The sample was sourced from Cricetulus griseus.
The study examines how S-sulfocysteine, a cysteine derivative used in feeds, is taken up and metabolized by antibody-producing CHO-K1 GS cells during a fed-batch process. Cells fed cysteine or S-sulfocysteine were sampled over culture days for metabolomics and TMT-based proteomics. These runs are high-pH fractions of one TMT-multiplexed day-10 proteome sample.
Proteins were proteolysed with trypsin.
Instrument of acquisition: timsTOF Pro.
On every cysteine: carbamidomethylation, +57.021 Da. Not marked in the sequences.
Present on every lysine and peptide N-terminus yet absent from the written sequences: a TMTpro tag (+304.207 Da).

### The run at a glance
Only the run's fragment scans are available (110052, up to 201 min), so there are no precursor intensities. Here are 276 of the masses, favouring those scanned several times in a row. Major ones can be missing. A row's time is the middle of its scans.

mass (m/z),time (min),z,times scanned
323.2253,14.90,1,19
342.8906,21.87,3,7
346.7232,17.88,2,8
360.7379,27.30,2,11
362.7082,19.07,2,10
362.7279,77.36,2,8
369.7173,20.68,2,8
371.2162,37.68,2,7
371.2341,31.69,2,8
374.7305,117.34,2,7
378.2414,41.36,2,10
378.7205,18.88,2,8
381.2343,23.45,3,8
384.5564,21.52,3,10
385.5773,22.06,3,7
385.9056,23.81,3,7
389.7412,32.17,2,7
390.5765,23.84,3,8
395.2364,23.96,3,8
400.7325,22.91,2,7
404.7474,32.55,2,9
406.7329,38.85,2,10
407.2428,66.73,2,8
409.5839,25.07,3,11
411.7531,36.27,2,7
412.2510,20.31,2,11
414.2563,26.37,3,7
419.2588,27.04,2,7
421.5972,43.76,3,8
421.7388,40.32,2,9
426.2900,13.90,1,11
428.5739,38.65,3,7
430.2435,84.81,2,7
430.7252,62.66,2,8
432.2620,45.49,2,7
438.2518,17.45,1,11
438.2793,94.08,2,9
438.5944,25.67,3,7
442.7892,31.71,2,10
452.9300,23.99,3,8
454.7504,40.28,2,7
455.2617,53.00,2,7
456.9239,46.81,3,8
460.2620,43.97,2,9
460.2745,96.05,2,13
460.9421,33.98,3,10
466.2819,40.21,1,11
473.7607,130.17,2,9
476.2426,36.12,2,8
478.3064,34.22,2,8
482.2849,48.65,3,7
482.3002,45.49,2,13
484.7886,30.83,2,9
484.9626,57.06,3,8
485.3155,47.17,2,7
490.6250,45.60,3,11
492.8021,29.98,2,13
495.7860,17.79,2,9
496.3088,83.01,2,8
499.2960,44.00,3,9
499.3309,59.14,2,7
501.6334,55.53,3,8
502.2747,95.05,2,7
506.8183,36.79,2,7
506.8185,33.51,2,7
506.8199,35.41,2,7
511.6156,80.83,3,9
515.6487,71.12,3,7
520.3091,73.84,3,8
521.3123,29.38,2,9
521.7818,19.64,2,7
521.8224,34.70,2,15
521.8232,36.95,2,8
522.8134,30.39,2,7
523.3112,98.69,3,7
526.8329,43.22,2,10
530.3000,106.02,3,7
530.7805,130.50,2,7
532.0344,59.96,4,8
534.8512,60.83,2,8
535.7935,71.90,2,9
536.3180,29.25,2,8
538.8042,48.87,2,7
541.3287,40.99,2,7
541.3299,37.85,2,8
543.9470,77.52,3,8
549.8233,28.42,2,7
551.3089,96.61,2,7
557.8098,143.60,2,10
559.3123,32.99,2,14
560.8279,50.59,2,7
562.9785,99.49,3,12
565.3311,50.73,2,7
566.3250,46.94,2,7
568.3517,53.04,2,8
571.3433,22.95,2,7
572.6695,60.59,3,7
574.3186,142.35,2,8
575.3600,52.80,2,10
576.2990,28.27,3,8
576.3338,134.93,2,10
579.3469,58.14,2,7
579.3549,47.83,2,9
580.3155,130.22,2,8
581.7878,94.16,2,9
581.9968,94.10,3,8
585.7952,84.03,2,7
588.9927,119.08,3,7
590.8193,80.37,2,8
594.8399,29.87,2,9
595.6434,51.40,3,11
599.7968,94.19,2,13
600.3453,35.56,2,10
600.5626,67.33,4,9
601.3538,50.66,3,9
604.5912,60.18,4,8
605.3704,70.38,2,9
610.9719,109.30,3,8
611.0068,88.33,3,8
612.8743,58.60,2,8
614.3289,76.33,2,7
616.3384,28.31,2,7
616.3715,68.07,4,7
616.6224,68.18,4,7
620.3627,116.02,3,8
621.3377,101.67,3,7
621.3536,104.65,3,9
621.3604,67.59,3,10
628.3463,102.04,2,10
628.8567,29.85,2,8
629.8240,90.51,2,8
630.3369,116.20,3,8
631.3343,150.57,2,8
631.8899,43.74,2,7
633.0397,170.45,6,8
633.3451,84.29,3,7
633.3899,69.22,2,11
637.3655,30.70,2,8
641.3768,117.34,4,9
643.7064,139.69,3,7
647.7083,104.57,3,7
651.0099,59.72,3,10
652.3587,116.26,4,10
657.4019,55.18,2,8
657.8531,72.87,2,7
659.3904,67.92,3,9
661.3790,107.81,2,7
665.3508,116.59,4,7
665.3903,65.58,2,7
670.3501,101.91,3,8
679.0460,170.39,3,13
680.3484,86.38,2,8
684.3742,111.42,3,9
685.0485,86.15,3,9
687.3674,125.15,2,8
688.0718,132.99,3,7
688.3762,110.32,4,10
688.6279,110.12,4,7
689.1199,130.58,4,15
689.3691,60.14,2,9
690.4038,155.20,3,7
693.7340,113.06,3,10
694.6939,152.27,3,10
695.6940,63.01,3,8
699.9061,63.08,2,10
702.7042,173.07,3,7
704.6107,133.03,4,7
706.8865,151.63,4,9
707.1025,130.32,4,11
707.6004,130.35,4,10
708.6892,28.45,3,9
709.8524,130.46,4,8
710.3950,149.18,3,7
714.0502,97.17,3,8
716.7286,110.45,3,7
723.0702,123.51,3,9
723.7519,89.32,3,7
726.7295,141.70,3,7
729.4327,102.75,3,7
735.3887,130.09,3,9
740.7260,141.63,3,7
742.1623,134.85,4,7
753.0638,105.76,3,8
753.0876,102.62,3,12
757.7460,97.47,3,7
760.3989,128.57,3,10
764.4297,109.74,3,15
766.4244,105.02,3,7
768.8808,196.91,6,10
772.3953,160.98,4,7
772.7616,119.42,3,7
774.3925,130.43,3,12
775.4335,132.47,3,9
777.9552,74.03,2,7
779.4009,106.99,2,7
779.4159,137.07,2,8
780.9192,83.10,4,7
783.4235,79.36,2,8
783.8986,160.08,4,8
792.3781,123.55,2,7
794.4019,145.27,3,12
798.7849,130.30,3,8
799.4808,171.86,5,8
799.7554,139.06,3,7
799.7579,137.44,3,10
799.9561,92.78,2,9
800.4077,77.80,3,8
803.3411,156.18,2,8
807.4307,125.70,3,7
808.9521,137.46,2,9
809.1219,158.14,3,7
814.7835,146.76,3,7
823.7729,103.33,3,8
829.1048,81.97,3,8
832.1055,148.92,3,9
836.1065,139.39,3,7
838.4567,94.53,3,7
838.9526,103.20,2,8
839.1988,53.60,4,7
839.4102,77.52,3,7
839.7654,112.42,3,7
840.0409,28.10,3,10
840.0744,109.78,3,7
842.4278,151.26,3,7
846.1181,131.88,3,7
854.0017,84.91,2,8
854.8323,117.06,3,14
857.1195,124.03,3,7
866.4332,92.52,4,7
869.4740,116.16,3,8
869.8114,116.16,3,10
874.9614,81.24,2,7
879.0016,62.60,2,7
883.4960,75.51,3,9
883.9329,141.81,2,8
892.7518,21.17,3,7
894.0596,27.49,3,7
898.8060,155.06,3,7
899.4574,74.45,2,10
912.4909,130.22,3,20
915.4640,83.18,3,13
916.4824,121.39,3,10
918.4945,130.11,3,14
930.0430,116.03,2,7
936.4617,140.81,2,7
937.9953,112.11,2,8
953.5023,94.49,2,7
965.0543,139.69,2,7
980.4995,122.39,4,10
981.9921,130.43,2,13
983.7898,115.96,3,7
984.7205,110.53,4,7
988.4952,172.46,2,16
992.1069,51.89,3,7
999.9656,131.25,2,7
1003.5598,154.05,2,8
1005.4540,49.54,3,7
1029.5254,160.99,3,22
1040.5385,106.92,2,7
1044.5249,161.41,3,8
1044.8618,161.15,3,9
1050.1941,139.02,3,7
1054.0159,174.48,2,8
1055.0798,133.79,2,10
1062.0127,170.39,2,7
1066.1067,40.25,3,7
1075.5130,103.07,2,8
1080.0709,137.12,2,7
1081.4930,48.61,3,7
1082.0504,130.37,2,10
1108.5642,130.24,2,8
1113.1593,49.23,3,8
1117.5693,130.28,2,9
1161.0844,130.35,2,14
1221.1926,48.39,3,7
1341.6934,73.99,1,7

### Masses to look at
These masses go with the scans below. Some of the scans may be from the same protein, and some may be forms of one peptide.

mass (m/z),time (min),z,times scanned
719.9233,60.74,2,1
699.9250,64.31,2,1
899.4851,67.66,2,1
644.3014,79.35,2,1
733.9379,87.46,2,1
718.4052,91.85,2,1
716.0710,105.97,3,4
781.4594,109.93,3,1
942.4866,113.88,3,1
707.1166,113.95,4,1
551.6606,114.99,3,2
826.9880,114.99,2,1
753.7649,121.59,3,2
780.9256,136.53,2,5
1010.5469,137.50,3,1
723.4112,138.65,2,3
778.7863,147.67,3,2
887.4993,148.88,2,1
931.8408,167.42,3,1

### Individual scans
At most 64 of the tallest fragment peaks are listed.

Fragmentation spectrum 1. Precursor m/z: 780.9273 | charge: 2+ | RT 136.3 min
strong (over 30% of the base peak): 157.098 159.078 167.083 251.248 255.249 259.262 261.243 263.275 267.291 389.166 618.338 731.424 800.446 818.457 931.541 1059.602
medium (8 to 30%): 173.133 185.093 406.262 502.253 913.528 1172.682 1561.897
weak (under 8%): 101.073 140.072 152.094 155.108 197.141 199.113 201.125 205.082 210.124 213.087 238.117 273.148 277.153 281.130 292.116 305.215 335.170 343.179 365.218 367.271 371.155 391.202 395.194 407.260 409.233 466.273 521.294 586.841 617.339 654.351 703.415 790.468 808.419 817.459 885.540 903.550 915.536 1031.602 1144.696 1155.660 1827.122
Interpretation: TPDLSIQLPSAD
Match confidence: 99%
Fragment assignments:
b5: 818.457
b5-18: 800.446
b7: 1059.602
b6: 931.541
b4: 731.424
y4: 389.166
internal-PS-28: 157.098
b3: 618.338
internal-PS-18: 167.083
internal-SA: 159.078
b8: 1172.682
internal-PS: 185.093
y5: 502.253
b1: 406.262
b6-18: 913.528
internal-PD: 213.087
a7: 1031.602
internal-LS: 201.125
a6: 903.550
y2: 205.082
y4-18: 371.155
a8: 1144.696
y3: 292.116
b8-17: 1155.660
whole tag: 305.215

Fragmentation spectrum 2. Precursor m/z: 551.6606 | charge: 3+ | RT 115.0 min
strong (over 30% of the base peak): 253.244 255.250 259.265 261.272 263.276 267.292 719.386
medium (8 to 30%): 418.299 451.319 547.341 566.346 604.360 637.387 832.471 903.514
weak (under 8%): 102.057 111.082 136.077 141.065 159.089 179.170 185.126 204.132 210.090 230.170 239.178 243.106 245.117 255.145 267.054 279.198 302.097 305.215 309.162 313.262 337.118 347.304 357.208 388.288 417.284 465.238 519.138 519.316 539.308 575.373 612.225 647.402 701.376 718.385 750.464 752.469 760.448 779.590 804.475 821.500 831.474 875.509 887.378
Interpretation: LEGDLALADK
Match confidence: 99%
Fragment assignments:
b4: 719.386
b5: 832.471
y3: 637.387
b6: 903.514
b2: 547.341
b3: 604.360
y2: 566.346
b1: 418.299
y1: 451.319
y5-17: 804.475
whole tag: 305.215
a6: 875.509
y5: 821.500
y4: 750.464
b4-18: 701.376
internal-EGD: 302.097

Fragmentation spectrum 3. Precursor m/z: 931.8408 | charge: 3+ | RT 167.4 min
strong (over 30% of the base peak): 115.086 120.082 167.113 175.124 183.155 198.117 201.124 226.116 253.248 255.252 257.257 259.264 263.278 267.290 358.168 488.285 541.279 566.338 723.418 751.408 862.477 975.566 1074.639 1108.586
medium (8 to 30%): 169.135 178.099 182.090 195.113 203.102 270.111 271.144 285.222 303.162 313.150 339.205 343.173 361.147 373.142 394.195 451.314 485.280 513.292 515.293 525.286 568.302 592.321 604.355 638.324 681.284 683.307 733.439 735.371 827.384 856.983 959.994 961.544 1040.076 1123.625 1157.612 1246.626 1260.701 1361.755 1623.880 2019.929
Interpretation: VLSEEIVGETNPLPPQAFPIPQN
Match confidence: 90%
Fragment assignments:
internal-PPQAF: 541.279
b7: 1074.639
b6: 975.566
y10: 1108.586
Imm-F: 120.082
y3: 358.168
b5: 862.477
internal-TNP: 313.150
internal-PPQAFP: 638.324
y5: 568.302
b9: 1260.701
b4: 733.439
b10: 1361.755

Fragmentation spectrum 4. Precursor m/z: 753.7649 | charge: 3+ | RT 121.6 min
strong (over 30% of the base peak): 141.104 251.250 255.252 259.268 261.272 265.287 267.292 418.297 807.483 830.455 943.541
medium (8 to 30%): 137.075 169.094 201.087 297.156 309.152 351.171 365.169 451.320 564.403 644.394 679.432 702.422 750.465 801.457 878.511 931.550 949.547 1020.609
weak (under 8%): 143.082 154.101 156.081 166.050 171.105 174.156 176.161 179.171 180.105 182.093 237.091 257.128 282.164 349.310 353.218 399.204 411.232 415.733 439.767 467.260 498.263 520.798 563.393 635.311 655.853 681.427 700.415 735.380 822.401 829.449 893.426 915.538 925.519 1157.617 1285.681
Interpretation: LPEGELPAQAAAGADLK
Match confidence: 99%
Fragment assignments:
b6: 943.541
b5: 830.455
y5: 807.483
b1: 418.297
y2: 564.403
y1: 451.320
y8: 1020.609
y3: 679.432
y7-18: 931.550
b3: 644.394
y4: 750.465
internal-PAQ: 297.156
y6(2+): 439.767
b6-18: 925.519

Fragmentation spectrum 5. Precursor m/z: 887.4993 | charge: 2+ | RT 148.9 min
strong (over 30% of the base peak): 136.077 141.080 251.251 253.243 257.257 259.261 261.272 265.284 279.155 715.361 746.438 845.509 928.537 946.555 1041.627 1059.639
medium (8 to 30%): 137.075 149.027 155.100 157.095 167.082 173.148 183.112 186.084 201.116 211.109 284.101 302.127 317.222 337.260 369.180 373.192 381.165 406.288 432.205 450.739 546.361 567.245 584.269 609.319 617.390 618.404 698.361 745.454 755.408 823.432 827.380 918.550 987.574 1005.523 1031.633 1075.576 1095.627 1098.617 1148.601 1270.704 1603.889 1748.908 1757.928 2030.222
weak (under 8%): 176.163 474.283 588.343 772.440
Interpretation: LQAEVTLPSVQGDL
Match confidence: 99%
Fragment assignments:
b7: 1059.639
b5: 845.509
y7: 715.361
b6: 946.555
b6-18: 928.537
b4: 746.438
b7-18: 1041.627
y4: 432.205
internal-PSVQGD: 584.269
b2: 546.361
b3: 617.390

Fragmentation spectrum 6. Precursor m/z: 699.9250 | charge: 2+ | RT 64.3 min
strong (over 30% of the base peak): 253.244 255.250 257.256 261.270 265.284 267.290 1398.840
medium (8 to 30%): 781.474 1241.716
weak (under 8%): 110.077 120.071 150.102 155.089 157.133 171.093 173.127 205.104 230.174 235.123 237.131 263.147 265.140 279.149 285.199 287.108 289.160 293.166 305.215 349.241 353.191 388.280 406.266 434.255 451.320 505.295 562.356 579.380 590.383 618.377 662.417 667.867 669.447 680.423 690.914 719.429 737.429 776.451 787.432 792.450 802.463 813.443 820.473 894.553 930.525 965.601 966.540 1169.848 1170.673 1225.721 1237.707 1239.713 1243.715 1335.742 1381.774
Interpretation: EAITTQK
Match confidence: 90%
Fragment assignments:
precursor: 1398.840
y4: 781.474
b3: 618.377
y3: 680.423
b1: 434.255
y2: 579.380
b4: 719.429
b2: 505.295
y1: 451.320
y6: 965.601
y5: 894.553
precursor-18(2+): 690.914
a3: 590.383
b5: 820.473
b5-18: 802.463
whole tag: 305.215
y3-18: 662.417
y2-17: 562.356
b6-18: 930.525
a1: 406.266

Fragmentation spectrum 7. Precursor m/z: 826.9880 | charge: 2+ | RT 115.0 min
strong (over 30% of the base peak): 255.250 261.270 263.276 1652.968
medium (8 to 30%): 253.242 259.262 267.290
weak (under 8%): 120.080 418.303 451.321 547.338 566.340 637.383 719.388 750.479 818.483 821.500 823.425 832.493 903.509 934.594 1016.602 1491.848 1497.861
Same neutral mass as scan 2, at another charge and at about the same time. The peaks in common include scan 2's b2, b4, b6, y1, y2, y3, y4 and y5.
Interpretation: LEGDLALADK
Match confidence: 90%
Fragment assignments:
precursor: 1652.968
b6: 903.509
b4: 719.388
y1: 451.321
y3: 637.383
y4: 750.479
y6: 934.594
y2: 566.340
b1: 418.303
y5: 821.500
precursor-17(2+): 818.483
b7: 1016.602
b2: 547.338

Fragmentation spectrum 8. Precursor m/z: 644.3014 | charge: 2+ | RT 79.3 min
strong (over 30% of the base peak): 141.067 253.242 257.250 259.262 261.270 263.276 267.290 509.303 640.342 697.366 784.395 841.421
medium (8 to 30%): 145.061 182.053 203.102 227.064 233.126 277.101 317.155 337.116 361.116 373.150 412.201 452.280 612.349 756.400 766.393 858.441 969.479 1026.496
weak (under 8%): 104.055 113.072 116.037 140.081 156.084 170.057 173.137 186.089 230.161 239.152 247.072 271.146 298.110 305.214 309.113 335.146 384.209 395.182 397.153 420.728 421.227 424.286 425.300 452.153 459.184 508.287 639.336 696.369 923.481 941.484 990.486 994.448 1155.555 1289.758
Interpretation: FGMGSGQGEN
Match confidence: 99%
Fragment assignments:
b4: 697.366
b3: 640.342
b2: 509.303
b6: 841.421
b5: 784.395
a5: 756.400
b1: 452.280
a3: 612.349
b7: 969.479
b5-18: 766.393
b8: 1026.496
Imm-M: 104.055
a7: 941.484
whole tag: 305.214
a1: 424.286
b9: 1155.555

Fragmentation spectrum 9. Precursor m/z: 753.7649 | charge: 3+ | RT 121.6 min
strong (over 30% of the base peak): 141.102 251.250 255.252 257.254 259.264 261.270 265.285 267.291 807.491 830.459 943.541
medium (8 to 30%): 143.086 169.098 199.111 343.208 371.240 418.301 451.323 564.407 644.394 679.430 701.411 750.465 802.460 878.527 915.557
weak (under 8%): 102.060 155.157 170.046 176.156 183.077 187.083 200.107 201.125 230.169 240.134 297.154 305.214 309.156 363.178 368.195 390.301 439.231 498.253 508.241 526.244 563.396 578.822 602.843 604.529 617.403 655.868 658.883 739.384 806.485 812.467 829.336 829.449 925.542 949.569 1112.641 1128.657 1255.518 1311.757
Same precursor as scan 4 and at about the same time. Recurring here: that scan's b3, b5, b6, y1, y2, y3, y4 and y5.
Interpretation: LPEGELPAQAAAGADLK
Match confidence: 99%
Fragment assignments:
b5: 830.459
b6: 943.541
y5: 807.491
b1: 418.301
y3: 679.430
y6: 878.527
y1: 451.323
b4: 701.411
a5: 802.460
y4: 750.465
y2: 564.407
b3: 644.394
internal-PAQAA: 439.231
y7: 949.569
internal-PAQ: 297.154
b6-18: 925.542
whole tag: 305.214
internal-PAQA: 368.195
a1: 390.301
y11(2+): 658.883

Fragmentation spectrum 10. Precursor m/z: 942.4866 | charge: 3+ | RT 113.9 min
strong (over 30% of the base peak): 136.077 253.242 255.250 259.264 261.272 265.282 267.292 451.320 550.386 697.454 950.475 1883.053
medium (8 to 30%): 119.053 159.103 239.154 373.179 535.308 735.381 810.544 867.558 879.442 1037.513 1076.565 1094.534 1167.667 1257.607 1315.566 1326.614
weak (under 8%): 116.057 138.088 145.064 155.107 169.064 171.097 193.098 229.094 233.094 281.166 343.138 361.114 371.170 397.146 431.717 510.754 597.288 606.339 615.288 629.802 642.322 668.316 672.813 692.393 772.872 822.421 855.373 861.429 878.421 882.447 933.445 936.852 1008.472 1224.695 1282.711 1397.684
Interpretation: TEAESGASGYSVTGGGDQGLFVK
Match confidence: 99%
Fragment assignments:
Imm-Y: 136.077
y3: 697.454
y2: 550.386
b7: 950.475
y1: 451.320
y5: 867.558
b4: 735.381
b8: 1037.513
b9: 1094.534
b6: 879.442
b11-18: 1326.614
b10: 1257.607
y8: 1167.667
b2: 535.308
y4: 810.544
b3: 606.339
b6-18: 861.429
y9: 1224.695
b5: 822.421

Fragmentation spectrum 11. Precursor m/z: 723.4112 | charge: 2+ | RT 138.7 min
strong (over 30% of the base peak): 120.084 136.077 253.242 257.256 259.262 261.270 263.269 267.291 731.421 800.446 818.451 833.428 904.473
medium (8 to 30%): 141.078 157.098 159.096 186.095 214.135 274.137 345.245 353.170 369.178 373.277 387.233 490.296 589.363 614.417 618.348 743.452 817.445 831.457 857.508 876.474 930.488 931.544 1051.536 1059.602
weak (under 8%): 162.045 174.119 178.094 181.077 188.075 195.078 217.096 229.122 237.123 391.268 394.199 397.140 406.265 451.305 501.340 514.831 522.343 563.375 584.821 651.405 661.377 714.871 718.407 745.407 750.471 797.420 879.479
Compared with scan 1, this peptide measures about 115.03 Da lighter. Shared peaks include that scan's b1, b3, b4, b5, b6 and b7. Moved by the same mass: scan 1's y4 to 274.137 (y3 here).
Interpretation: TPDLSIQLPSA
Match confidence: 99%
Fragment assignments:
b5: 818.451
b5-18: 800.446
b4: 731.421
b7: 1059.602
b3: 618.348
b6: 931.544
y3: 274.137
b1: 406.265

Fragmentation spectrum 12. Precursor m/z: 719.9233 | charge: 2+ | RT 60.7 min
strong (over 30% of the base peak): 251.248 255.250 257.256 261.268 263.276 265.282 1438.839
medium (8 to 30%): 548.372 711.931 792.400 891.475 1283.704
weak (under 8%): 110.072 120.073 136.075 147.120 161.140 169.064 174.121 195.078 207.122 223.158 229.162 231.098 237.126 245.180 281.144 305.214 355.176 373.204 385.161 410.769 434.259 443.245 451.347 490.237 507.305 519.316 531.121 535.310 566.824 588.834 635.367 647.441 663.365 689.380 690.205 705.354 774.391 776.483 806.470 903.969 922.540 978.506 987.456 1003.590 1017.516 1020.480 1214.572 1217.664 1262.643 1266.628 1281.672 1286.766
Interpretation: ETQEVPK
Match confidence: 90%
Fragment assignments:
precursor: 1438.839
y2: 548.372
b5: 891.475
b4: 792.400
b3: 663.365
y3: 647.441
a3: 635.367
b2: 535.310
b1: 434.259
y4: 776.483
a2: 507.305
b4-18: 774.391
whole tag: 305.214

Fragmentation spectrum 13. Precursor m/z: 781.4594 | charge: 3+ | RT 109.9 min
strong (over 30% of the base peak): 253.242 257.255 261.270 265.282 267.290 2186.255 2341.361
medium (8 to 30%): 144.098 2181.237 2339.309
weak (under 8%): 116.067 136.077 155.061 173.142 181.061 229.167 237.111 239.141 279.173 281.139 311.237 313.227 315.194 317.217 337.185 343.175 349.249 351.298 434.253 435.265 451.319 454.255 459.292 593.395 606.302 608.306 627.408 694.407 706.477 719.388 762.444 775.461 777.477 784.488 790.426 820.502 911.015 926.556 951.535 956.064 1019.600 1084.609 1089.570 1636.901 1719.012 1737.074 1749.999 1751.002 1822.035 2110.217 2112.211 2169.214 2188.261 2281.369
Interpretation: EGDLALADKDLAAK
Match confidence: 90%
Fragment assignments:
b3: 606.302
b10: 1636.901
y11: 1737.074
b4: 719.388
y6(2+): 627.408
y4: 706.477
y1: 451.319
b11 13C: 1751.002
y12(2+): 926.556
b5: 790.426
y3: 593.395
b12(2+): 911.015
precursor-18(3+): 775.461
b8: 1089.570
b1: 434.253
b11: 1749.999

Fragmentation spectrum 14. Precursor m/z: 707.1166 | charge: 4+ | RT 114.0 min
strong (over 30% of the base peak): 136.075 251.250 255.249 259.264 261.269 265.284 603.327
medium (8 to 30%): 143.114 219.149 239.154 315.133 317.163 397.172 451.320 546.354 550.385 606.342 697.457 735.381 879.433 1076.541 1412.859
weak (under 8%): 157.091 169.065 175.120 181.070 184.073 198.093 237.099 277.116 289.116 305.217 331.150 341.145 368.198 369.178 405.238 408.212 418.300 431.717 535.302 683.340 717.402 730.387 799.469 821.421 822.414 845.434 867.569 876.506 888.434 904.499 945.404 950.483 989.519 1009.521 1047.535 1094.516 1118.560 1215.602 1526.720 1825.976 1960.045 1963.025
Same neutral mass as scan 10, in a different charge state and at about the same time. Shared peaks include scan 10's b5, b6, b7, b9, y1, y2, y3 and y5.
Interpretation: TEAESGASGYSVTGGGDQGLFVK
Match confidence: 99%
Fragment assignments:
Imm-Y: 136.075
y2: 550.385
y3: 697.457
b3: 606.342
y1: 451.320
b4: 735.381
b6: 879.433
b7: 950.483
y5: 867.569
b2: 535.302
b13-18: 1526.720
b9: 1094.516
b5: 822.414

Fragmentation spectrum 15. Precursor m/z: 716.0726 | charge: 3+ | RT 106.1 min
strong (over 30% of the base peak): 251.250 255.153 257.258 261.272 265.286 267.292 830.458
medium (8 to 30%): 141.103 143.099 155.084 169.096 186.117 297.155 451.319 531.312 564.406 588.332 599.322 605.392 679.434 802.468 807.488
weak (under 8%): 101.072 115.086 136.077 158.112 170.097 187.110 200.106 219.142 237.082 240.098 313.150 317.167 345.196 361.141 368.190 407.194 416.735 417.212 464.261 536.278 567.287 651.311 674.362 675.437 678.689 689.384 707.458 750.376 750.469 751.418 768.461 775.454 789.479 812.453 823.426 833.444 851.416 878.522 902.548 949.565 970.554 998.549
Against scan 4, the neutral mass is about 113.08 Da lighter. The peaks in common include scan 4's y1, y2, y3, y4 and y5. Moved by the same mass: scan 4's b3 to 531.312 (b2 here), b6 to 830.458 (b5 here).
Interpretation: PEGELPAQAAAGADLK
Match confidence: 99%
Fragment assignments:
b5: 830.458
y5: 807.488
y2: 564.406
y1: 451.319
b2: 531.312
y3: 679.434
internal-PAQ: 297.155
a5: 802.468
b3: 588.332
y6: 878.522
b7: 998.549
b5-18: 812.453
y7: 949.565
y4: 750.469
a7: 970.554
Imm-Q: 101.072
y5-18: 789.479

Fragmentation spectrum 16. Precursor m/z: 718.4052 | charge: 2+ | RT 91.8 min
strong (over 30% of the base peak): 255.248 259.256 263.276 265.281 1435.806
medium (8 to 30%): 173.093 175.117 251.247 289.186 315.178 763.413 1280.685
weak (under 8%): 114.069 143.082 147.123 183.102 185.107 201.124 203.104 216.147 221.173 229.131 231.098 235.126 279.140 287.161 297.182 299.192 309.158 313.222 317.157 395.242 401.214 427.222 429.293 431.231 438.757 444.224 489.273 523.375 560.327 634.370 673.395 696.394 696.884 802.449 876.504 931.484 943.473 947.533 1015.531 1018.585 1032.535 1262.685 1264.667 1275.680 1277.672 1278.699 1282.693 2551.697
Interpretation: VTEELAAATAR
Match confidence: 90%
Fragment assignments:
precursor: 1435.806
y1: 175.117
b4: 763.413
y2-17: 229.131
y10: 1032.535
y7: 673.395
b6: 947.533
y8: 802.449
b5: 876.504
b7: 1018.585
b3: 634.370
y9: 931.484
y5: 489.273
y4-17: 401.214

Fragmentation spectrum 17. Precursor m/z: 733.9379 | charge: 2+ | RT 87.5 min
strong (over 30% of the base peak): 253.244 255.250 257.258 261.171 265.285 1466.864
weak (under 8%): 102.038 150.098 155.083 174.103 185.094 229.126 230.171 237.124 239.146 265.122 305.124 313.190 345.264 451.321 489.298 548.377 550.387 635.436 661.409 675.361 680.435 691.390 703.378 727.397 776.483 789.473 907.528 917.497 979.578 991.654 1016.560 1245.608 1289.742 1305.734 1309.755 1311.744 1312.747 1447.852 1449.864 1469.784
Interpretation: PSADLEVK
Match confidence: 70%
Other candidates: something unlisted, probability 30%
Fragment assignments:
precursor: 1466.864
b4: 675.361
b7: 1016.560
y2: 550.387
y1: 451.321
y5: 907.528
b6: 917.497
y3-18: 661.409
b2: 489.298

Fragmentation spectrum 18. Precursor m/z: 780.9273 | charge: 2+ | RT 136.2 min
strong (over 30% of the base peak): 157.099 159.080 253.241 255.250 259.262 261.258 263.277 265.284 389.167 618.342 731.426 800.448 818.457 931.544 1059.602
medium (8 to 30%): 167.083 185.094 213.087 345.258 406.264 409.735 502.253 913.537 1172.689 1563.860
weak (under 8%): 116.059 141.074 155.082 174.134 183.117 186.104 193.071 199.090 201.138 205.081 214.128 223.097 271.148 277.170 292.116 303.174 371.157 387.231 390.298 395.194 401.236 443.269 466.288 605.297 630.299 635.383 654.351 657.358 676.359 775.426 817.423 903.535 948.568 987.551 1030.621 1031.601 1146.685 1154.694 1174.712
The same precursor as scan 1 and at about the same time. Recurring here: scan 1's b5, b6, b7, b8, y2, y3, y4 and y5.
Interpretation: TPDLSIQLPSAD
Match confidence: 99%
Fragment assignments:
b5: 818.457
b5-18: 800.448
b7: 1059.602
y4: 389.167
b6: 931.544
internal-PS-28: 157.099
b4: 731.426
b3: 618.342
internal-PS-18: 167.083
b8: 1172.689
internal-PS: 185.094
b1: 406.264
b6-18: 913.537
y5: 502.253
internal-PD: 213.087
y4-18: 371.157
y3: 292.116
y2: 205.081
a7: 1031.601
internal-PDLSIQ: 654.351

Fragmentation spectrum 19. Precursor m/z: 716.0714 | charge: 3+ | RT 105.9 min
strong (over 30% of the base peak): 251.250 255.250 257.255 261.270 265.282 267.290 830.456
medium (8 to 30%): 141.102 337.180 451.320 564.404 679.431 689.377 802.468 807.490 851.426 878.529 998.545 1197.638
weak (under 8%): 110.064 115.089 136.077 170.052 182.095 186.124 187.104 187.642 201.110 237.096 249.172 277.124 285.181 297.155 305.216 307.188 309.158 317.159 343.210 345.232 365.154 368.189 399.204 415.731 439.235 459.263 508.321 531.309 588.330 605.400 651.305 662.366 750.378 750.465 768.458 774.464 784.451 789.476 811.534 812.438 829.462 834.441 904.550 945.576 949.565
Same precursor as scan 15 and at about the same time. The peaks in common include scan 15's b7, y1, y2, y3, y4, y5, y6 and y7.
Interpretation: PEGELPAQAAAGADLK
Match confidence: 99%
Fragment assignments:
b5: 830.456
y5: 807.490
y1: 451.320
a5: 802.468
y2: 564.404
b7: 998.545
y6: 878.529
y3: 679.431
b9: 1197.638
y4: 750.465
internal-PAQ: 297.155
b3: 588.330
b2: 531.309
y7: 949.565
y5-18: 789.476
whole tag: 305.216

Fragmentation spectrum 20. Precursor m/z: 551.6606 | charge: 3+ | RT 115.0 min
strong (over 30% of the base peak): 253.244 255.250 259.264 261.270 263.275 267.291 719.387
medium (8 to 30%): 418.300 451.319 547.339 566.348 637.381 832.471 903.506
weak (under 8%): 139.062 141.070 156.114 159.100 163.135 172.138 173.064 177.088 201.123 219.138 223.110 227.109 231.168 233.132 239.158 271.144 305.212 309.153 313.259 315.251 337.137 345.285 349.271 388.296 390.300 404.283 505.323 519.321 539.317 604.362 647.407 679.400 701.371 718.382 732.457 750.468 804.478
Same precursor as scan 2 and at about the same time. Shared peaks include scan 2's b3, b4, b5, b6, y1, y2, y3 and y4.
Interpretation: LEGDLALADK
Match confidence: 99%
Fragment assignments:
b4: 719.387
y3: 637.381
b5: 832.471
b1: 418.300
y2: 566.348
y1: 451.319
b6: 903.506
b2: 547.339
b3: 604.362
y5-17: 804.478
y4: 750.468
a1: 390.300
whole tag: 305.212
b4-18: 701.371
y4-18: 732.457

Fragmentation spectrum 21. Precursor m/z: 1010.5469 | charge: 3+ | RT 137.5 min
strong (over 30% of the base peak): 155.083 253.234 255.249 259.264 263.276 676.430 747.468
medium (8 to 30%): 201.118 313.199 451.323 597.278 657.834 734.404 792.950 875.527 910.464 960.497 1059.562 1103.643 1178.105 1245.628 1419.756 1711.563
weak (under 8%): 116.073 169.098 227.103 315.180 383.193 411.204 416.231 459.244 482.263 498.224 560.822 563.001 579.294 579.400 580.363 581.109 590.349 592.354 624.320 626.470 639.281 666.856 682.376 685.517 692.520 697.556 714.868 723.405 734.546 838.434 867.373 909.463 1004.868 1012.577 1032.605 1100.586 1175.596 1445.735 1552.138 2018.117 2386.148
Interpretation: GEVSGPEVDASLPGVEVDIQAPGAK
Match confidence: 90%
Fragment assignments:
y4: 676.430
y5: 747.468
b8: 1059.562
y13(2+): 792.950
b7: 960.497
y6: 875.527
b10: 1245.628
b5: 734.404
y1: 451.323
y8: 1103.643
b3: 590.349
b12: 1445.735
internal-PGVEV: 482.263
precursor-17(3+): 1004.868
internal-GPEV: 383.193

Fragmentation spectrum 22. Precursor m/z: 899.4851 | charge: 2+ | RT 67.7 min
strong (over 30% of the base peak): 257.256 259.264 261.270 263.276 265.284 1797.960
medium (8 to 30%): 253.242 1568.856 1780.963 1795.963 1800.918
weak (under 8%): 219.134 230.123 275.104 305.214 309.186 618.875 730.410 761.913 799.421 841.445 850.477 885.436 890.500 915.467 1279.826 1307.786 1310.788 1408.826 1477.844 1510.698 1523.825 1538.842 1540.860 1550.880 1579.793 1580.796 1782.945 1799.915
Interpretation: LKEEQATCPN
Match confidence: 65%
Other candidates: something unlisted, probability 35%
Fragment assignments:
precursor: 1797.960
b8: 1568.856
b7: 1408.826
a8: 1540.860
b8-18: 1550.880
b6: 1307.786
b5(2+): 618.875
whole tag: 305.214

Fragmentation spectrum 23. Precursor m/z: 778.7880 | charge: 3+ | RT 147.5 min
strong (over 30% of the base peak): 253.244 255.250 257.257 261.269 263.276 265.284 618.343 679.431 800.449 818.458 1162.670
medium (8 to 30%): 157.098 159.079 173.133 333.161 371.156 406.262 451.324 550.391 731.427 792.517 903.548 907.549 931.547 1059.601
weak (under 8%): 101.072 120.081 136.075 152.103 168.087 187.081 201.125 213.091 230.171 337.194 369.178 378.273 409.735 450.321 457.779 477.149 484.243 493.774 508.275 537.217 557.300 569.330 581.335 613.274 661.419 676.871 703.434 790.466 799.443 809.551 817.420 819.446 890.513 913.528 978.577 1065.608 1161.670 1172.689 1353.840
Compared with scan 1, this peptide measures about 773.50 Da heavier. The peaks in common include scan 1's b1, b3, b4, b5, b6, b7 and b8. Shifted by that mass: scan 1's y2 to 978.577 (y6 here), y3 to 1065.608 (y7 here), y4 to 1162.670 (y8 here).
Interpretation: TPDLSIQLPSADLEVK
Match confidence: 99%
Fragment assignments:
b5: 818.458
b5-18: 800.449
y8: 1162.670
y3: 679.431
b3: 618.343
y2: 550.391
y1: 451.324
b6: 931.547
b7: 1059.601
b4: 731.427
y4: 792.517
b1: 406.262
y5: 907.549
internal-PSAD: 371.156
a6: 903.548
a5: 790.466
b6-18: 913.528
y7: 1065.608
Imm-Q: 101.072
b8: 1172.689
y3-18: 661.419
internal-PSADL: 484.243
a1: 378.273
a4: 703.434
y6: 978.577
y5-17: 890.513

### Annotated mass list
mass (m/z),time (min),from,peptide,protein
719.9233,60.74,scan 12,ETQEVPK,peptidylprolyl isomerase (G3HI06)
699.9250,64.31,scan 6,EAITTQK,Ahnak2
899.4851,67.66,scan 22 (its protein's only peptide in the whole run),LKEEQATCPN (uncertain),"Cyhr1, if the peptide is right (rests on one peptide)"
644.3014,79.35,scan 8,FGMGSGQGEN,Ahnak2
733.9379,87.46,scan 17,PSADLEVK (uncertain),"Ahnak2, if the peptide is right"
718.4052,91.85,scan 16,VTEELAAATAR,peptidylprolyl isomerase (G3HI06)
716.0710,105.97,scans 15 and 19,PEGELPAQAAAGADLK,Ahnak2
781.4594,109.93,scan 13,EGDLALADKDLAAK,Ahnak2
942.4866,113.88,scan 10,TEAESGASGYSVTGGGDQGLFVK,Ahnak2
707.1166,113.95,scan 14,TEAESGASGYSVTGGGDQGLFVK,Ahnak2
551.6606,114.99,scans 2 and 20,LEGDLALADK,Ahnak2
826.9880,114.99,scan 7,LEGDLALADK,Ahnak2
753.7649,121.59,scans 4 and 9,LPEGELPAQAAAGADLK,Ahnak2
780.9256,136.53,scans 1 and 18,TPDLSIQLPSAD,Ahnak2
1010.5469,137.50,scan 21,GEVSGPEVDASLPGVEVDIQAPGAK,Ahnak2
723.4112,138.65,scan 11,TPDLSIQLPSA,Ahnak2
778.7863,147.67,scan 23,TPDLSIQLPSADLEVK,Ahnak2
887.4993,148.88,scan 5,LQAEVTLPSVQGDL,Ahnak2
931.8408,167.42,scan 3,VLSEEIVGETNPLPPQAFPIPQN,peptidylprolyl isomerase (G3HI06)

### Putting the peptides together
- Scans 1, 2, 4, 5, 6, 7, 8, 9, 10, 11, 13, 14, 15, 18, 19, 20, 21 and 23: 12 peptides of Protein AHNAK2 isoform X2 (Ahnak2, A0A9J7FZR3). These scans cover residues 117-139, 324-333, 558-564, 698-714, 751-790, 825-838 and 840-855 of its 6223 residues. Scan 17 may belong here too.
- Scans 3, 12 and 16: 3 peptides of peptidylprolyl isomerase (I79_010268, G3HI06). These scans cover residues 610-620 and 938-967 of its 1225 residues.